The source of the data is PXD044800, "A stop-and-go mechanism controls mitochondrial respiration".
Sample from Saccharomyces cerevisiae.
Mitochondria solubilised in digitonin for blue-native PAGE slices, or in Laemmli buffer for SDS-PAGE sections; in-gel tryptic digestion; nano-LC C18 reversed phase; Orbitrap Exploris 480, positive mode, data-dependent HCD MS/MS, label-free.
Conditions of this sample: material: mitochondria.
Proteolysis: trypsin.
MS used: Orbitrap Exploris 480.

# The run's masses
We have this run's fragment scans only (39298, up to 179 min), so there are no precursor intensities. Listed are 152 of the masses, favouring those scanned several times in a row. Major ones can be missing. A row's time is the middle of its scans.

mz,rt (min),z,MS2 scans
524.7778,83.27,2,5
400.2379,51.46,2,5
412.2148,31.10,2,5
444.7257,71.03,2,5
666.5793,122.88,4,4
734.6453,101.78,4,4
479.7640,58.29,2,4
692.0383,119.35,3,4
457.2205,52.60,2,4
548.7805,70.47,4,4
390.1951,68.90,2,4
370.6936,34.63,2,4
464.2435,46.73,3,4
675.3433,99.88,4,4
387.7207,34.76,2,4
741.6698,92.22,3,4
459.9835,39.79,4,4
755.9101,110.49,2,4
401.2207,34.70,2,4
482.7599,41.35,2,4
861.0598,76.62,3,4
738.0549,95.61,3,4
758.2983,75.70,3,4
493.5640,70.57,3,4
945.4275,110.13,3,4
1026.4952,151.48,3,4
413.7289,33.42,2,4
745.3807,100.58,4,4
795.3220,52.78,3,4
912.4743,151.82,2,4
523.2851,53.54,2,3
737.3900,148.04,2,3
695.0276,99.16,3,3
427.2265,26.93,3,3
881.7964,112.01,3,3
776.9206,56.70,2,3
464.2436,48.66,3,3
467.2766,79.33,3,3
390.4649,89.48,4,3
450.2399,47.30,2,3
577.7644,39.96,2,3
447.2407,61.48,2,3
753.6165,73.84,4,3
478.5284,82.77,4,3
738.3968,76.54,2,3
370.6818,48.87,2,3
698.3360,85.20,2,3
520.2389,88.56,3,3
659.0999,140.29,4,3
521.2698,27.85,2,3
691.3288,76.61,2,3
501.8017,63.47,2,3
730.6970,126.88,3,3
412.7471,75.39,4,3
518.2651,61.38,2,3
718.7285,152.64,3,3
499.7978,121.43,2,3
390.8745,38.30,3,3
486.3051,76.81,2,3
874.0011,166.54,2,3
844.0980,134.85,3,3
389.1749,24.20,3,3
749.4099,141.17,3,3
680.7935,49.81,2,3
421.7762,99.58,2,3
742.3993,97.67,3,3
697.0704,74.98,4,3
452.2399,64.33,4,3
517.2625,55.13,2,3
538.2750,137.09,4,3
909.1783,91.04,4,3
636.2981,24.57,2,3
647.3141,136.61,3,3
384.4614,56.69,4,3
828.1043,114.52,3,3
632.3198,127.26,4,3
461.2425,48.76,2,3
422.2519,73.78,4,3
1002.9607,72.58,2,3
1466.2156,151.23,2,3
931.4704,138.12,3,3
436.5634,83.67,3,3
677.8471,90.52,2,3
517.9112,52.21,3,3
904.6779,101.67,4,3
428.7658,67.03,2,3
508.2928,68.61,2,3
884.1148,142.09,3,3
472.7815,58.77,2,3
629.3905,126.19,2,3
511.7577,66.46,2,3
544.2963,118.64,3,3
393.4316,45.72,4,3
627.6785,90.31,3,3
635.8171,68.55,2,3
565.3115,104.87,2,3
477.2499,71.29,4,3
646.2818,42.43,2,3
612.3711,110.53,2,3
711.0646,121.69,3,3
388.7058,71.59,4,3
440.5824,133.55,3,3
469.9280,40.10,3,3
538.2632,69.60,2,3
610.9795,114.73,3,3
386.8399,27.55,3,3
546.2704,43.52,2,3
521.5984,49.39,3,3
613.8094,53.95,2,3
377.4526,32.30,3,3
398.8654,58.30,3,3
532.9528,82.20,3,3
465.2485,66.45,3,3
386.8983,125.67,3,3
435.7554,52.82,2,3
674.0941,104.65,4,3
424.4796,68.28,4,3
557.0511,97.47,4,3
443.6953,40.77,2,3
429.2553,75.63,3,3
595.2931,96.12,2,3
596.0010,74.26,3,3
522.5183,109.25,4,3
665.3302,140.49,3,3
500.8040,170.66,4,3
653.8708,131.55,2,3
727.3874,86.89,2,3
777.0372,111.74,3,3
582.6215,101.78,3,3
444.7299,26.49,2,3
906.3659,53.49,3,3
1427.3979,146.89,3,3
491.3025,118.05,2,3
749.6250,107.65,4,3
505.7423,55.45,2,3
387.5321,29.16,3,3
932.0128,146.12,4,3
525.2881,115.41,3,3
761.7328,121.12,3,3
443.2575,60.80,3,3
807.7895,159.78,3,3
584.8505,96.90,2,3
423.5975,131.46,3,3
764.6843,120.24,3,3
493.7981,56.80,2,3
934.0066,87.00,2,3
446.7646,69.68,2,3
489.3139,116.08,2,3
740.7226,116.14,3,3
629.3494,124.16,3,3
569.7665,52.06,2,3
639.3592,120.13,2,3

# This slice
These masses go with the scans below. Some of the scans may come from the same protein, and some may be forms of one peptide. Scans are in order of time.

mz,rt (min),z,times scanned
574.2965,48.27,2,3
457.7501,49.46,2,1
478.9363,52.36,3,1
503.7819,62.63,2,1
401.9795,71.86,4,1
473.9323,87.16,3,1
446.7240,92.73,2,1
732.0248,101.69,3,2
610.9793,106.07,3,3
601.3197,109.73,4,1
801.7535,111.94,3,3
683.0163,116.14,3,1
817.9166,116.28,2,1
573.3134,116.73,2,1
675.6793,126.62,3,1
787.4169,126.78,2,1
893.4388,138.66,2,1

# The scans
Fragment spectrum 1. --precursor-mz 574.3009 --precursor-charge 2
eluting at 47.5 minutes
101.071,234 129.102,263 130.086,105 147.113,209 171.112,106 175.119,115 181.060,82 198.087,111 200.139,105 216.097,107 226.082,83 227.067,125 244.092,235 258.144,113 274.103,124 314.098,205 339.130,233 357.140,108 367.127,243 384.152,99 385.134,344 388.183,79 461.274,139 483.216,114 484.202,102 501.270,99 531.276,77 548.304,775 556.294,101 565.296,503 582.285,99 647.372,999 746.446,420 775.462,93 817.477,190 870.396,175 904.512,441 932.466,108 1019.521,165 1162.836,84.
Fragment assignments: 147.113 -> y1 +K | 461.274 -> y4 +SNI | 548.304 -> y5 +S | 647.372 -> y6 +V | 746.446 -> y7 +V | 817.477 -> y8 +A | 904.512 -> y9 +S | 1019.521 -> y10 +D | 244.092 -> b2 +QD | 129.102 -> y1-H2O | 130.086 -> y1-NH3 | 531.276 -> y5-NH3 | 501.270 -> y10-H2O^2 | 226.082 -> b2-H2O | 227.067 -> b2-NH3 | 314.098 -> b3-NH3 | 384.152 -> b4-H2O | 385.134 -> b4-NH3 | 483.216 -> b5-H2O | 484.202 -> b5-NH3 | 582.285 -> b6-H2O | 870.396 -> b9-H2O | 101.071 -> a1 | 216.097 -> a2 | 565.296 -> p-H2O^2 | 171.112 -> internal AV | 258.144 -> internal SAV | 274.103 -> internal DSA | 388.183 -> internal VSSN
Top candidate: QDSAVVSSNIK [99%]
Source protein: Cytochrome b-c1 complex subunit 2, mitochondrial (QCR2, P07257)

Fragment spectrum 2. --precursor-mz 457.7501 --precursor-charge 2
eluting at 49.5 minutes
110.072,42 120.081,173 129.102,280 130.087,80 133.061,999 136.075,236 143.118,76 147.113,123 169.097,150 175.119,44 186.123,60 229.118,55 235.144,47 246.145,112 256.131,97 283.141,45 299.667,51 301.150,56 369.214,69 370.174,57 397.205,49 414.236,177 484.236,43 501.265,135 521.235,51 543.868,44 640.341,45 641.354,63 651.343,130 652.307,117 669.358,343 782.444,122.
Fragment assignments: 133.061 -> y1 +N | 246.145 -> y2 +I | 186.123 -> b2 +GK | 301.150 -> b3 +D | 414.236 -> b4 +L | 501.265 -> b5 +S | 299.667 -> b6^2 +P | 669.358 -> b7 +A | 782.444 -> b8 +I | 229.118 -> y2-NH3 | 169.097 -> b2-NH3 | 283.141 -> b3-H2O | 397.205 -> b4-NH3 | 484.236 -> b5-NH3 | 651.343 -> b7-H2O | 256.131 -> internal SPA | 369.214 -> internal LSPA
Top candidate: GKDLSPAIN [99%]
Source protein: Cytochrome b-c1 complex subunit 2, mitochondrial (QCR2, P07257)

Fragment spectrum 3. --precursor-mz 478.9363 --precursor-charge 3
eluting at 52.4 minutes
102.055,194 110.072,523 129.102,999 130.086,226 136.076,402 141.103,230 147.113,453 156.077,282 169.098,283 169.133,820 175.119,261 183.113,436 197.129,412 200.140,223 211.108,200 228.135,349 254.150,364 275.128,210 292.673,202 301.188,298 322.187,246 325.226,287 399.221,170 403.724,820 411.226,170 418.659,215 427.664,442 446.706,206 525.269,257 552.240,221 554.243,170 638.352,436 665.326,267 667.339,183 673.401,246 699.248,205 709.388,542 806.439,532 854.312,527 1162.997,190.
Fragment assignments: 147.113 -> y1 +K | 411.226 -> y3 +YT | 525.269 -> y4 +N | 638.352 -> y5 +I | 709.388 -> y6 +A | 806.439 -> y7 +P | 403.724 -> y7^2 | 129.102 -> y1-H2O | 130.086 -> y1-NH3 | 169.098 -> b2-NH3 | 136.076 -> imm(Y)
Top candidate: KGKDLSPAINYTK [99%]
Source protein: Cytochrome b-c1 complex subunit 2, mitochondrial (QCR2, P07257)

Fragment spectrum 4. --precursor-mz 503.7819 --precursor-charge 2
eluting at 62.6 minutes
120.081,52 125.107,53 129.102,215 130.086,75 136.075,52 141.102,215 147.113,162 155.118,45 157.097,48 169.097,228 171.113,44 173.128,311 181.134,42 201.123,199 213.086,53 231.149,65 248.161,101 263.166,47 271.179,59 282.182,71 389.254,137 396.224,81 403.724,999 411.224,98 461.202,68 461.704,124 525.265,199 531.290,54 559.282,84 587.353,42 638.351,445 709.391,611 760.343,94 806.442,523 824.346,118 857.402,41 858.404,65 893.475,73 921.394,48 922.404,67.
Compared with scan 3, the neutral mass is about 428.24 Da lighter. Recurring here: scan 3's y1, y3, y4, y5, y6, y7 and y7^2.
Fragment assignments: 147.113 -> y1 +K | 248.161 -> y2 +T | 411.224 -> y3 +Y | 525.265 -> y4 +N | 638.351 -> y5 +I | 709.391 -> y6 +A | 806.442 -> y7 +P | 403.724 -> y7^2 | 893.475 -> y8 +S | 201.123 -> b2 +LS | 129.102 -> y1-H2O | 130.086 -> y1-NH3 | 173.128 -> a2 | 141.102 -> internal PA-CO | 169.097 -> internal PA | 282.182 -> internal PAI | 396.224 -> internal PAIN | 136.075 -> imm(Y)
Top candidate: LSPAINYTK [99%]
Source protein: Cytochrome b-c1 complex subunit 2, mitochondrial (QCR2, P07257)

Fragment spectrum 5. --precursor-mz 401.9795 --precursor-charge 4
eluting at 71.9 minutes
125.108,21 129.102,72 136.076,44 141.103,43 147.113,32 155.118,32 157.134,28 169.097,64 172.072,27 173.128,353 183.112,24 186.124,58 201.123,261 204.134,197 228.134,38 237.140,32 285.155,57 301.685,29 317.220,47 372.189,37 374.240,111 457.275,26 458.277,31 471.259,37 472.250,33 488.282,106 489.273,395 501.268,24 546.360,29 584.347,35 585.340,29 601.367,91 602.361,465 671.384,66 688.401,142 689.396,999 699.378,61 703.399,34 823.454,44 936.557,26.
Fragment assignments: 147.113 -> y1 +K | 546.360 -> y4 +TK(+57.02)L | 936.557 -> y7 +INY | 186.124 -> b2 +GK | 501.268 -> b5 +DLS | 129.102 -> y1-H2O | 169.097 -> b2-NH3 | 136.076 -> imm(Y)
Top candidate: GKDLSPAINYTK(+57.02)LK [20%] or GKDLSPAINYTKLK(+57.02) [15%] or none of these [65%]
The site of the modification is ambiguous.
Source protein: Cytochrome b-c1 complex subunit 2, mitochondrial (QCR2, P07257), if the peptide is right

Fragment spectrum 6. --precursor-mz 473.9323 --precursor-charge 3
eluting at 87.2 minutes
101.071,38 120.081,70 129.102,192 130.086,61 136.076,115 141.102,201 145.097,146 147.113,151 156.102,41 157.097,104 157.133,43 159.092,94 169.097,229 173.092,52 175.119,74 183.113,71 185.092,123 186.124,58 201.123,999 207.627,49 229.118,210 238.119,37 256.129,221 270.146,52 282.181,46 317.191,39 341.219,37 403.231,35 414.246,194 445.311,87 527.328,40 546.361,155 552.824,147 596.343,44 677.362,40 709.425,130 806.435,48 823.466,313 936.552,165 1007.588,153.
Fragment assignments: 147.113 -> y1 +K | 445.311 -> y3 +K(+57.02)L | 546.361 -> y4 +T | 709.425 -> y5 +Y | 823.466 -> y6 +N | 936.552 -> y7 +I | 1007.588 -> y8 +A | 552.824 -> y9^2 +P | 596.343 -> y10^2 +S | 229.118 -> b2 +DL | 129.102 -> y1-H2O | 130.086 -> y1-NH3 | 806.435 -> y6-NH3 | 403.231 -> y6-H2O^2 | 201.123 -> a2 | 141.102 -> internal PA-CO | 157.097 -> internal SP-CO | 169.097 -> internal PA | 185.092 -> internal SP | 238.119 -> internal SPA-H2O | 256.129 -> internal SPA | 282.181 -> internal PAI | 136.076 -> imm(Y)
Top candidate: DLSPAINYTK(+57.02)LK [75%] or none of these [25%]
Source protein: Cytochrome b-c1 complex subunit 2, mitochondrial (QCR2, P07257), if the peptide is right

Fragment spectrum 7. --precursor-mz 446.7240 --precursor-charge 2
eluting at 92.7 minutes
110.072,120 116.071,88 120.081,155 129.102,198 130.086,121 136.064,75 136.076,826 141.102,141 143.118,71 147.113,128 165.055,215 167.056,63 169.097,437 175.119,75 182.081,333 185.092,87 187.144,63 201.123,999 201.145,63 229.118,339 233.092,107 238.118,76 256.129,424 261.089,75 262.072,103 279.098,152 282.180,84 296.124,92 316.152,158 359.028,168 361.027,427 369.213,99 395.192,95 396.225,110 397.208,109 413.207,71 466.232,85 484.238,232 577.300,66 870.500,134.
Fragment assignments: 182.081 -> y1 +Y | 296.124 -> y2 +N | 577.300 -> y5 +PAI | 229.118 -> b2 +DL | 316.152 -> b3 +S | 413.207 -> b4 +P | 484.238 -> b5 +A | 279.098 -> y2-NH3 | 395.192 -> b4-H2O | 466.232 -> b5-H2O | 201.123 -> a2 | 141.102 -> internal PA-CO | 169.097 -> internal PA | 185.092 -> internal SP | 238.118 -> internal SPA-H2O | 256.129 -> internal SPA | 282.180 -> internal PAI | 369.213 -> internal LSPA | 396.225 -> internal PAIN | 136.076 -> imm(Y)
Top candidate: DLSPAINY [99%]
Source protein: Cytochrome b-c1 complex subunit 2, mitochondrial (QCR2, P07257)

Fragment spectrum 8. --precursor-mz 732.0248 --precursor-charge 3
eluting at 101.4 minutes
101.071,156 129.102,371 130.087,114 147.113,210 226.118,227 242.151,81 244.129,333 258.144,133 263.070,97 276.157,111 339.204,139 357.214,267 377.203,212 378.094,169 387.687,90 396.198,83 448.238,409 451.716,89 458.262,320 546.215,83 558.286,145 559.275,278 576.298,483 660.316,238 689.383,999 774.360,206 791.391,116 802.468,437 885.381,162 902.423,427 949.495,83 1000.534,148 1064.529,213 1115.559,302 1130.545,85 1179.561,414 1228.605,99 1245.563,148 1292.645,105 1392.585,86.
Fragment assignments: 147.113 -> y1 +K | 276.157 -> y2 +E | 377.203 -> y3 +T | 448.238 -> y4 +A | 576.298 -> y5 +Q | 689.383 -> y6 +L | 802.468 -> y7 +I | 949.495 -> y8 +M(+15.99) | 1064.529 -> y9 +D | 1179.561 -> y10 +D | 1292.645 -> y11 +L | 244.129 -> b2 +DK | 357.214 -> b3 +I | 458.262 -> b4 +T | 660.316 -> b6 +SD | 774.360 -> b7 +N | 387.687 -> b7^2 | 902.423 -> b8 +Q | 451.716 -> b8^2 | 1130.545 -> b10 +LD | 1245.563 -> b11 +D | 1392.585 -> b12 +M(+15.99) | 129.102 -> y1-H2O | 130.087 -> y1-NH3 | 258.144 -> y2-H2O | 558.286 -> y5-H2O | 559.275 -> y5-NH3 | 1000.534 -> y9-CH4SO | 1115.559 -> y10-CH4SO | 226.118 -> b2-H2O | 339.204 -> b3-H2O | 242.151 -> internal QL | 263.070 -> internal DM(+15.99) | 101.071 -> imm(Q)
Top candidate: DKITSDNQLDDM(+15.99)ILQATEK [99%]
Source protein: Large ribosomal subunit protein mL50 (MRPL13, Q02204)

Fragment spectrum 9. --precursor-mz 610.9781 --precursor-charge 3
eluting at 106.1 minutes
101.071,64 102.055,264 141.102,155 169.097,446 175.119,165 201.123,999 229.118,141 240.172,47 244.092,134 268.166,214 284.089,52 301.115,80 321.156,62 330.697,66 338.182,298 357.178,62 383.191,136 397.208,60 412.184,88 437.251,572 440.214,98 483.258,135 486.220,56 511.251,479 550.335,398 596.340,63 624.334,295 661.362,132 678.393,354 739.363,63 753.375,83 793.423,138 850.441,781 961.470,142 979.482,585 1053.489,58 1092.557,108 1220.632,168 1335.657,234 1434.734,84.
Fragment assignments: no ion series assigned
Top candidate: no reliable match

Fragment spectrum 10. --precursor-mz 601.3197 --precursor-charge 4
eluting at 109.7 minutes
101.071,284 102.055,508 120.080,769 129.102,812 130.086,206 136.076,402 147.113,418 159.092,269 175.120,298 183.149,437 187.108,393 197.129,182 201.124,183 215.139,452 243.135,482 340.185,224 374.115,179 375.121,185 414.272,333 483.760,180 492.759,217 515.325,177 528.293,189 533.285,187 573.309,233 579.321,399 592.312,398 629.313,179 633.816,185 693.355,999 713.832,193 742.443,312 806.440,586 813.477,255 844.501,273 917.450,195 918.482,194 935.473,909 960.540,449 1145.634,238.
Fragment assignments: 147.113 -> y1 +K | 579.321 -> y5 | 693.355 -> y6 +N | 806.440 -> y7 +L | 935.473 -> y8 +E | 1145.634 -> y10 +PI | 573.309 -> y10^2 | 492.759 -> b9^2 | 629.313 -> b12^2 +VSS | 129.102 -> y1-H2O | 130.086 -> y1-NH3 | 483.760 -> b9-H2O^2 | 533.285 -> b10-H2O^2 | 340.185 -> internal PIE | 101.071 -> imm(Q) | 102.055 -> imm(E) | 120.080 -> imm(F)
Top candidate: LKNAVQNESVSSPIELNFDAVK [90%]
Source protein: Cytochrome b-c1 complex subunit 2, mitochondrial (QCR2, P07257)

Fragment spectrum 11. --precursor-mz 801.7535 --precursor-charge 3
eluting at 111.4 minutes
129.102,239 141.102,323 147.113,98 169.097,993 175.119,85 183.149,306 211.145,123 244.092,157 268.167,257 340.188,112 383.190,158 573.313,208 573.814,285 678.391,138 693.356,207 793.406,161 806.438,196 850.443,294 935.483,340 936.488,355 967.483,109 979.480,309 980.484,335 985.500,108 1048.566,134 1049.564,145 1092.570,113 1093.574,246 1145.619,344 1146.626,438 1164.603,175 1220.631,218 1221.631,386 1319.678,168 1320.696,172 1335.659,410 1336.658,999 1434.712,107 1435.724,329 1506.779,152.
Fragment assignments: 147.113 -> y1 +K | 693.356 -> y6 | 806.438 -> y7 +L | 935.483 -> y8 +E | 1048.566 -> y9 +I | 1145.619 -> y10 +P | 573.313 -> y10^2 | 1319.678 -> y12 +SS | 985.500 -> b9 | 129.102 -> y1-H2O | 340.188 -> b3-NH3 | 967.483 -> b9-H2O | 573.814 -> y10^2 M+1 | 936.488 -> y8 M+1 | 1049.564 -> y9 M+1 | 1146.626 -> y10 M+1
Top candidate: LKN(+0.98)AVQNESVSSPIELNFDAVK [45%] or LKNAVQN(+0.98)ESVSSPIELNFDAVK [20%] or LKNAVQ(+0.98)NESVSSPIELNFDAVK [20%] or none of these [15%]
The site of the modification is ambiguous.
Source protein: Cytochrome b-c1 complex subunit 2, mitochondrial (QCR2, P07257)

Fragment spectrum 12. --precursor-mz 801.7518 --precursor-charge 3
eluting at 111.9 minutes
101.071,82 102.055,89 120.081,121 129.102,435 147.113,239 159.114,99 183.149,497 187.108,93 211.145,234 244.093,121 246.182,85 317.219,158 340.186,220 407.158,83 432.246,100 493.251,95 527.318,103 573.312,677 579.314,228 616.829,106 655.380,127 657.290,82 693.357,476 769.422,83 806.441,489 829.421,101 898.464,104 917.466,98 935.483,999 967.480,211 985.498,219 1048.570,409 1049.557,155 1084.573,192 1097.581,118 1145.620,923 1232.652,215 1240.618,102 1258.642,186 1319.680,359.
Compared with scan 10, this peptide measures about 0.98 Da heavier. Shared peaks include scan 10's y1, y5, y6, y7, y8, y10 and y10^2. Moved by the same mass, divided by the ion's charge: that scan's b9^2 to 493.251.
Fragment assignments: 147.113 -> y1 +K | 246.182 -> y2 +V | 317.219 -> y3 +A | 159.114 -> y3^2 | 432.246 -> y4 +D | 579.314 -> y5 +F | 693.357 -> y6 +N | 806.441 -> y7 +L | 935.483 -> y8 +E | 1048.570 -> y9 +I | 1145.620 -> y10 +P | 573.312 -> y10^2 | 1232.652 -> y11 +S | 616.829 -> y11^2 | 1319.680 -> y12 +S | 527.318 -> b5 | 655.380 -> b6 +Q | 769.422 -> b7 +N | 898.464 -> b8 +E | 985.498 -> b9 +S | 493.251 -> b9^2 | 1084.573 -> b10 +V | 129.102 -> y1-H2O | 917.466 -> y8-H2O | 340.186 -> b3-NH3 | 967.480 -> b9-H2O | 1240.618 -> b12-H2O | 183.149 -> internal PI-CO | 187.108 -> internal SV | 211.145 -> internal PI | 244.093 -> internal NE | 101.071 -> imm(Q) | 102.055 -> imm(E) | 120.081 -> imm(F)
Top candidate: LKN(+0.98)AVQNESVSSPIELNFDAVK [90%]
Source protein: Cytochrome b-c1 complex subunit 2, mitochondrial (QCR2, P07257)

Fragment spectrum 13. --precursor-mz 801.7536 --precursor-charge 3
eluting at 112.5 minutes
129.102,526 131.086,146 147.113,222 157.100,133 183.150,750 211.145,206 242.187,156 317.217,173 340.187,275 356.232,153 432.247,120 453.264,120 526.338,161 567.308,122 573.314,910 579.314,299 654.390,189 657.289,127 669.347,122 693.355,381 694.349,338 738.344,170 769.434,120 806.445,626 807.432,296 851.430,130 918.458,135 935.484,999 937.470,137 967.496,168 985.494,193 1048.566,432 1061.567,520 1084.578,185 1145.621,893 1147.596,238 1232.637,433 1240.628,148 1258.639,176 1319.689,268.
The same precursor as scan 12. A modification may sit on another residue here, which would move the fragments between the two sites. Shared peaks include that scan's y6, y7, y8, y9, y10, y10^2, y11 and y12.
Fragment assignments: 147.113 -> y1 +K | 317.217 -> y3 +AV | 432.247 -> y4 +D | 579.314 -> y5 +F | 693.355 -> y6 +N | 806.445 -> y7 +L | 935.484 -> y8 +E | 1048.566 -> y9 +I | 1145.621 -> y10 +P | 573.314 -> y10^2 | 1232.637 -> y11 +S | 1319.689 -> y12 +S | 242.187 -> b2 +LK | 356.232 -> b3 +N | 526.338 -> b5 +AV | 654.390 -> b6 +Q | 769.434 -> b7 +N(+0.98) | 985.494 -> b9 +ES | 1084.578 -> b10 +V | 1258.639 -> b12 +SS | 129.102 -> y1-H2O | 918.458 -> y8-NH3 | 967.496 -> b9-H2O | 1240.628 -> b12-H2O | 669.347 -> b13-H2O^2 | 183.150 -> internal PI-CO | 211.145 -> internal PI | 340.187 -> internal PIE
Top candidate: LKNAVQN(+0.98)ESVSSPIELNFDAVK [90%] or LKNAVQ(+0.98)NESVSSPIELNFDAVK [5%]
The site of the modification is ambiguous.
Source protein: Cytochrome b-c1 complex subunit 2, mitochondrial (QCR2, P07257)

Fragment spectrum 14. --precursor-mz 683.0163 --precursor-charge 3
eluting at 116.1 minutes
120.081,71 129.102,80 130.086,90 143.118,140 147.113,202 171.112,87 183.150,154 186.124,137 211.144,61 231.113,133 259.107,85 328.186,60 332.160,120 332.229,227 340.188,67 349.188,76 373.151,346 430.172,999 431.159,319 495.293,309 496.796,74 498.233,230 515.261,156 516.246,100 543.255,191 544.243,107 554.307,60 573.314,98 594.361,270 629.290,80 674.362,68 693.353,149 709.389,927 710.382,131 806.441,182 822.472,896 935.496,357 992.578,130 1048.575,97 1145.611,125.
Relative to scan 10, this peptide measures about 355.22 Da lighter. Recurring here: scan 10's y1, y6, y7, y10 and y10^2.
Fragment assignments: 147.113 -> y1 +K | 693.353 -> y6 | 806.441 -> y7 +L | 935.496 -> y8 +E | 1048.575 -> y9 +I | 1145.611 -> y10 +P | 573.314 -> y10^2 | 171.112 -> b2 +AV | 629.290 -> b6 | 129.102 -> y1-H2O | 130.086 -> y1-NH3 | 143.118 -> a2 | 340.188 -> internal PIE | 120.081 -> imm(F)
Top candidate: AVQNESVSSPIELNFDAVK [90%]
Source protein: Cytochrome b-c1 complex subunit 2, mitochondrial (QCR2, P07257)

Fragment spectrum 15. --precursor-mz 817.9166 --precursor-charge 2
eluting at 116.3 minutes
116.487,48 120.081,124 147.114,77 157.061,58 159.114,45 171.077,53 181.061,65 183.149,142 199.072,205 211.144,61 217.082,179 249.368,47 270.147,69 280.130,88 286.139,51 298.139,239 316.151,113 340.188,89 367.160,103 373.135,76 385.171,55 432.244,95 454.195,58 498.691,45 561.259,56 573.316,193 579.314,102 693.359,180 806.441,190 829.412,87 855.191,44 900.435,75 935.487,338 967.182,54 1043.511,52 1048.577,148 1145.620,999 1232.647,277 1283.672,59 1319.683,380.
Relative to scan 14, this peptide measures about 412.21 Da lighter. The peaks in common include scan 14's y1, y6, y7, y8, y9, y10 and y10^2. Moved by the same mass: that scan's b6 to 217.082 (b2 here).
Fragment assignments: 147.114 -> y1 +K | 432.244 -> y4 +DAV | 579.314 -> y5 +F | 693.359 -> y6 +N | 806.441 -> y7 +L | 935.487 -> y8 +E | 1048.577 -> y9 +I | 1145.620 -> y10 +P | 573.316 -> y10^2 | 1232.647 -> y11 +S | 1319.683 -> y12 +S | 217.082 -> b2 +ES | 316.151 -> b3 +V | 199.072 -> b2-H2O | 298.139 -> b3-H2O | 385.171 -> b4-H2O | 183.149 -> internal PI-CO | 211.144 -> internal PI | 286.139 -> internal DAV | 340.188 -> internal PIE | 120.081 -> imm(F)
Top candidate: ESVSSPIELNFDAVK [99%]
Source protein: Cytochrome b-c1 complex subunit 2, mitochondrial (QCR2, P07257)

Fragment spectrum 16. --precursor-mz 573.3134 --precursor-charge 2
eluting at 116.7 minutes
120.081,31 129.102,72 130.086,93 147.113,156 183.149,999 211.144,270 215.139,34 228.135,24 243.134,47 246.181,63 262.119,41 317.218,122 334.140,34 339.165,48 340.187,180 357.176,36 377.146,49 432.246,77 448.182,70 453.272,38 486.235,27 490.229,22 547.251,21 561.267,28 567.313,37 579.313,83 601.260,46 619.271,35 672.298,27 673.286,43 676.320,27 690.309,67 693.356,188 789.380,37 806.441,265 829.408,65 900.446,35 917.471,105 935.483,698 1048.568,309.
Against scan 15, the neutral mass is about 489.21 Da lighter. Recurring here: scan 15's y1, y4, y5, y6, y7, y8 and y9.
Fragment assignments: 147.113 -> y1 +K | 246.181 -> y2 +V | 317.218 -> y3 +A | 432.246 -> y4 +D | 579.313 -> y5 +F | 693.356 -> y6 +N | 806.441 -> y7 +L | 935.483 -> y8 +E | 1048.568 -> y9 +I | 211.144 -> b2 +PI | 340.187 -> b3 +E | 453.272 -> b4 +L | 567.313 -> b5 +N | 829.408 -> b7 +FD | 900.446 -> b8 +A | 129.102 -> y1-H2O | 130.086 -> y1-NH3 | 917.471 -> y8-H2O | 183.149 -> a2 | 215.139 -> internal IE-CO | 228.135 -> internal LN | 243.134 -> internal IE | 262.119 -> internal NF | 334.140 -> internal FDA | 339.165 -> internal ELN-H2O | 357.176 -> internal ELN | 377.146 -> internal NFD | 448.182 -> internal NFDA | 490.229 -> internal LNFD | 120.081 -> imm(F)
Top candidate: PIELNFDAVK [99%]
Source protein: Cytochrome b-c1 complex subunit 2, mitochondrial (QCR2, P07257)

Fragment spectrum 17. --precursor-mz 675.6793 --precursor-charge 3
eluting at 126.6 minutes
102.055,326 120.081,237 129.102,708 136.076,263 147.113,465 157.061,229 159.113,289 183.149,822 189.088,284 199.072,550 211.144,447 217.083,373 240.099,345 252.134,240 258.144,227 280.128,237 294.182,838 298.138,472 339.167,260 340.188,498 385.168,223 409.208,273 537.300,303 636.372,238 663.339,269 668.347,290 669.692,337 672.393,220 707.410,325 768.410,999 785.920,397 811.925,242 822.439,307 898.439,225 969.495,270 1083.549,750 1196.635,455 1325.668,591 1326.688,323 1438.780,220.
Against scan 15, the neutral mass is about 390.20 Da heavier. Shared peaks include that scan's b2 and y1. Moved by the same mass: scan 15's y4 to 822.439 (y7 here), y5 to 969.495 (y8 here), y6 to 1083.549 (y9 here), y7 to 1196.635 (y10 here), y8 to 1325.668 (y11 here).
Fragment assignments: 147.113 -> y1 +K | 294.182 -> y2 +F | 409.208 -> y3 +D | 537.300 -> y4 +K | 636.372 -> y5 +V | 707.410 -> y6 +A | 822.439 -> y7 +D | 969.495 -> y8 +F | 1083.549 -> y9 +N | 1196.635 -> y10 +L | 1325.668 -> y11 +E | 663.339 -> y11^2 | 768.410 -> y13^2 +PI | 811.925 -> y14^2 +S | 217.083 -> b2 +ES | 129.102 -> y1-H2O | 199.072 -> b2-H2O | 298.138 -> b3-H2O | 385.168 -> b4-H2O | 102.055 -> a1 | 189.088 -> a2 | 183.149 -> internal PI-CO | 211.144 -> internal PI | 340.188 -> internal PIE | 120.081 -> imm(F)
Top candidate: ESVSSPIELNFDAVKDFK [99%]
Source protein: Cytochrome b-c1 complex subunit 2, mitochondrial (QCR2, P07257)

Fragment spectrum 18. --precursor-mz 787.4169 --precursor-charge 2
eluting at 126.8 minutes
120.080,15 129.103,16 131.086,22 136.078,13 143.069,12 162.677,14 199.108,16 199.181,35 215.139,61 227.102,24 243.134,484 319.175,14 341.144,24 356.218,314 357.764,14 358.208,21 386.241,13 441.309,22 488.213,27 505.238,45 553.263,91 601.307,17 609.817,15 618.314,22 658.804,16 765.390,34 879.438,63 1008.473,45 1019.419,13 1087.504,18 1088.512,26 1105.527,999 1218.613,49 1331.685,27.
Fragment assignments: 319.175 -> y3 +GSR | 505.238 -> y5 +GE | 618.314 -> y6 +I | 765.390 -> y7 +F | 879.438 -> y8 +N | 1008.473 -> y9 +E | 1105.527 -> y10 +P | 553.263 -> y10^2 | 1218.613 -> y11 +I | 609.817 -> y11^2 | 1331.685 -> y12 +L | 243.134 -> b2 +LE | 356.218 -> b3 +L | 488.213 -> y5-NH3 | 1087.504 -> y10-H2O | 1088.512 -> y10-NH3 | 601.307 -> y11-NH3^2 | 215.139 -> a2 | 199.108 -> internal PE-CO | 227.102 -> internal PE | 341.144 -> internal PEN | 120.080 -> imm(F)
Top candidate: LELIPENFIGEGSR [99%]
Source protein: Large ribosomal subunit protein mL50 (MRPL13, Q02204)

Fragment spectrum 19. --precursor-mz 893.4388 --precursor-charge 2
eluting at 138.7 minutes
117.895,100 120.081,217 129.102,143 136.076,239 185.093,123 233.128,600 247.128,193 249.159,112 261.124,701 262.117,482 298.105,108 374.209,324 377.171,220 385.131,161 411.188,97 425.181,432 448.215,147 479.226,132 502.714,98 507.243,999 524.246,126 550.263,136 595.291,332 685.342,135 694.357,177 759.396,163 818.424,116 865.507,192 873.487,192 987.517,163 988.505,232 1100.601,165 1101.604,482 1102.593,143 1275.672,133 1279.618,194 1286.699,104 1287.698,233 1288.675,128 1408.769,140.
Fragment assignments: 247.128 -> y2 +LD | 507.243 -> y4 +PY | 262.117 -> b2 +FN | 425.181 -> b3 +Y | 524.246 -> b4 +V | 595.291 -> b5 +A | 694.357 -> b6 +V | 1279.618 -> b12 | 374.209 -> internal LPY | 448.215 -> internal NYVA | 120.081 -> imm(F) | 136.076 -> imm(Y)
Top candidate: FNYVAVGDVSNLPYLD [90%]
Source protein: Cytochrome b-c1 complex subunit 2, mitochondrial (QCR2, P07257)

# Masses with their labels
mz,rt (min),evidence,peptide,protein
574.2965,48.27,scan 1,QDSAVVSSNIK,QCR2
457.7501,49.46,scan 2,GKDLSPAIN,QCR2
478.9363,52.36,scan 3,KGKDLSPAINYTK,QCR2
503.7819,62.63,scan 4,LSPAINYTK,QCR2
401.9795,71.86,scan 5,GKDLSPAINYTK(+57.02)LK (only a guess),"QCR2, if the peptide is right"
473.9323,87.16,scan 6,DLSPAINYTK(+57.02)LK (uncertain),"QCR2, if the peptide is right"
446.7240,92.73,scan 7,DLSPAINY,QCR2
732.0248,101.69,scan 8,DKITSDNQLDDM(+15.99)ILQATEK,MRPL13
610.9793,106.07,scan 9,unassigned,-
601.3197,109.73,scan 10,LKNAVQNESVSSPIELNFDAVK,QCR2
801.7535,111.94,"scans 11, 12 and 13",LKN(+0.98)AVQNESVSSPIELNFDAVK,QCR2
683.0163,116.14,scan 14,AVQNESVSSPIELNFDAVK,QCR2
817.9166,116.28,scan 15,ESVSSPIELNFDAVK,QCR2
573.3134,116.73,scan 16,PIELNFDAVK,QCR2
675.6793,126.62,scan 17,ESVSSPIELNFDAVKDFK,QCR2
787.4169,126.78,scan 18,LELIPENFIGEGSR,MRPL13
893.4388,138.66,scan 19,FNYVAVGDVSNLPYLD,QCR2

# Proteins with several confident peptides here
- Scans 1, 2, 3, 4, 7, 10, 11, 12, 13, 14, 15, 16, 17 and 19: 11 peptides of Cytochrome b-c1 complex subunit 2, mitochondrial (QCR2, P07257). These scans cover residues 292-302, 310-347 and 351-366 of its 368 residues. Scans 5 and 6 may belong here too.
- Scans 8 and 18: 2 peptides of Large ribosomal subunit protein mL50 (MRPL13, Q02204). These scans cover residues 84-97 and 121-139 of its 264 residues.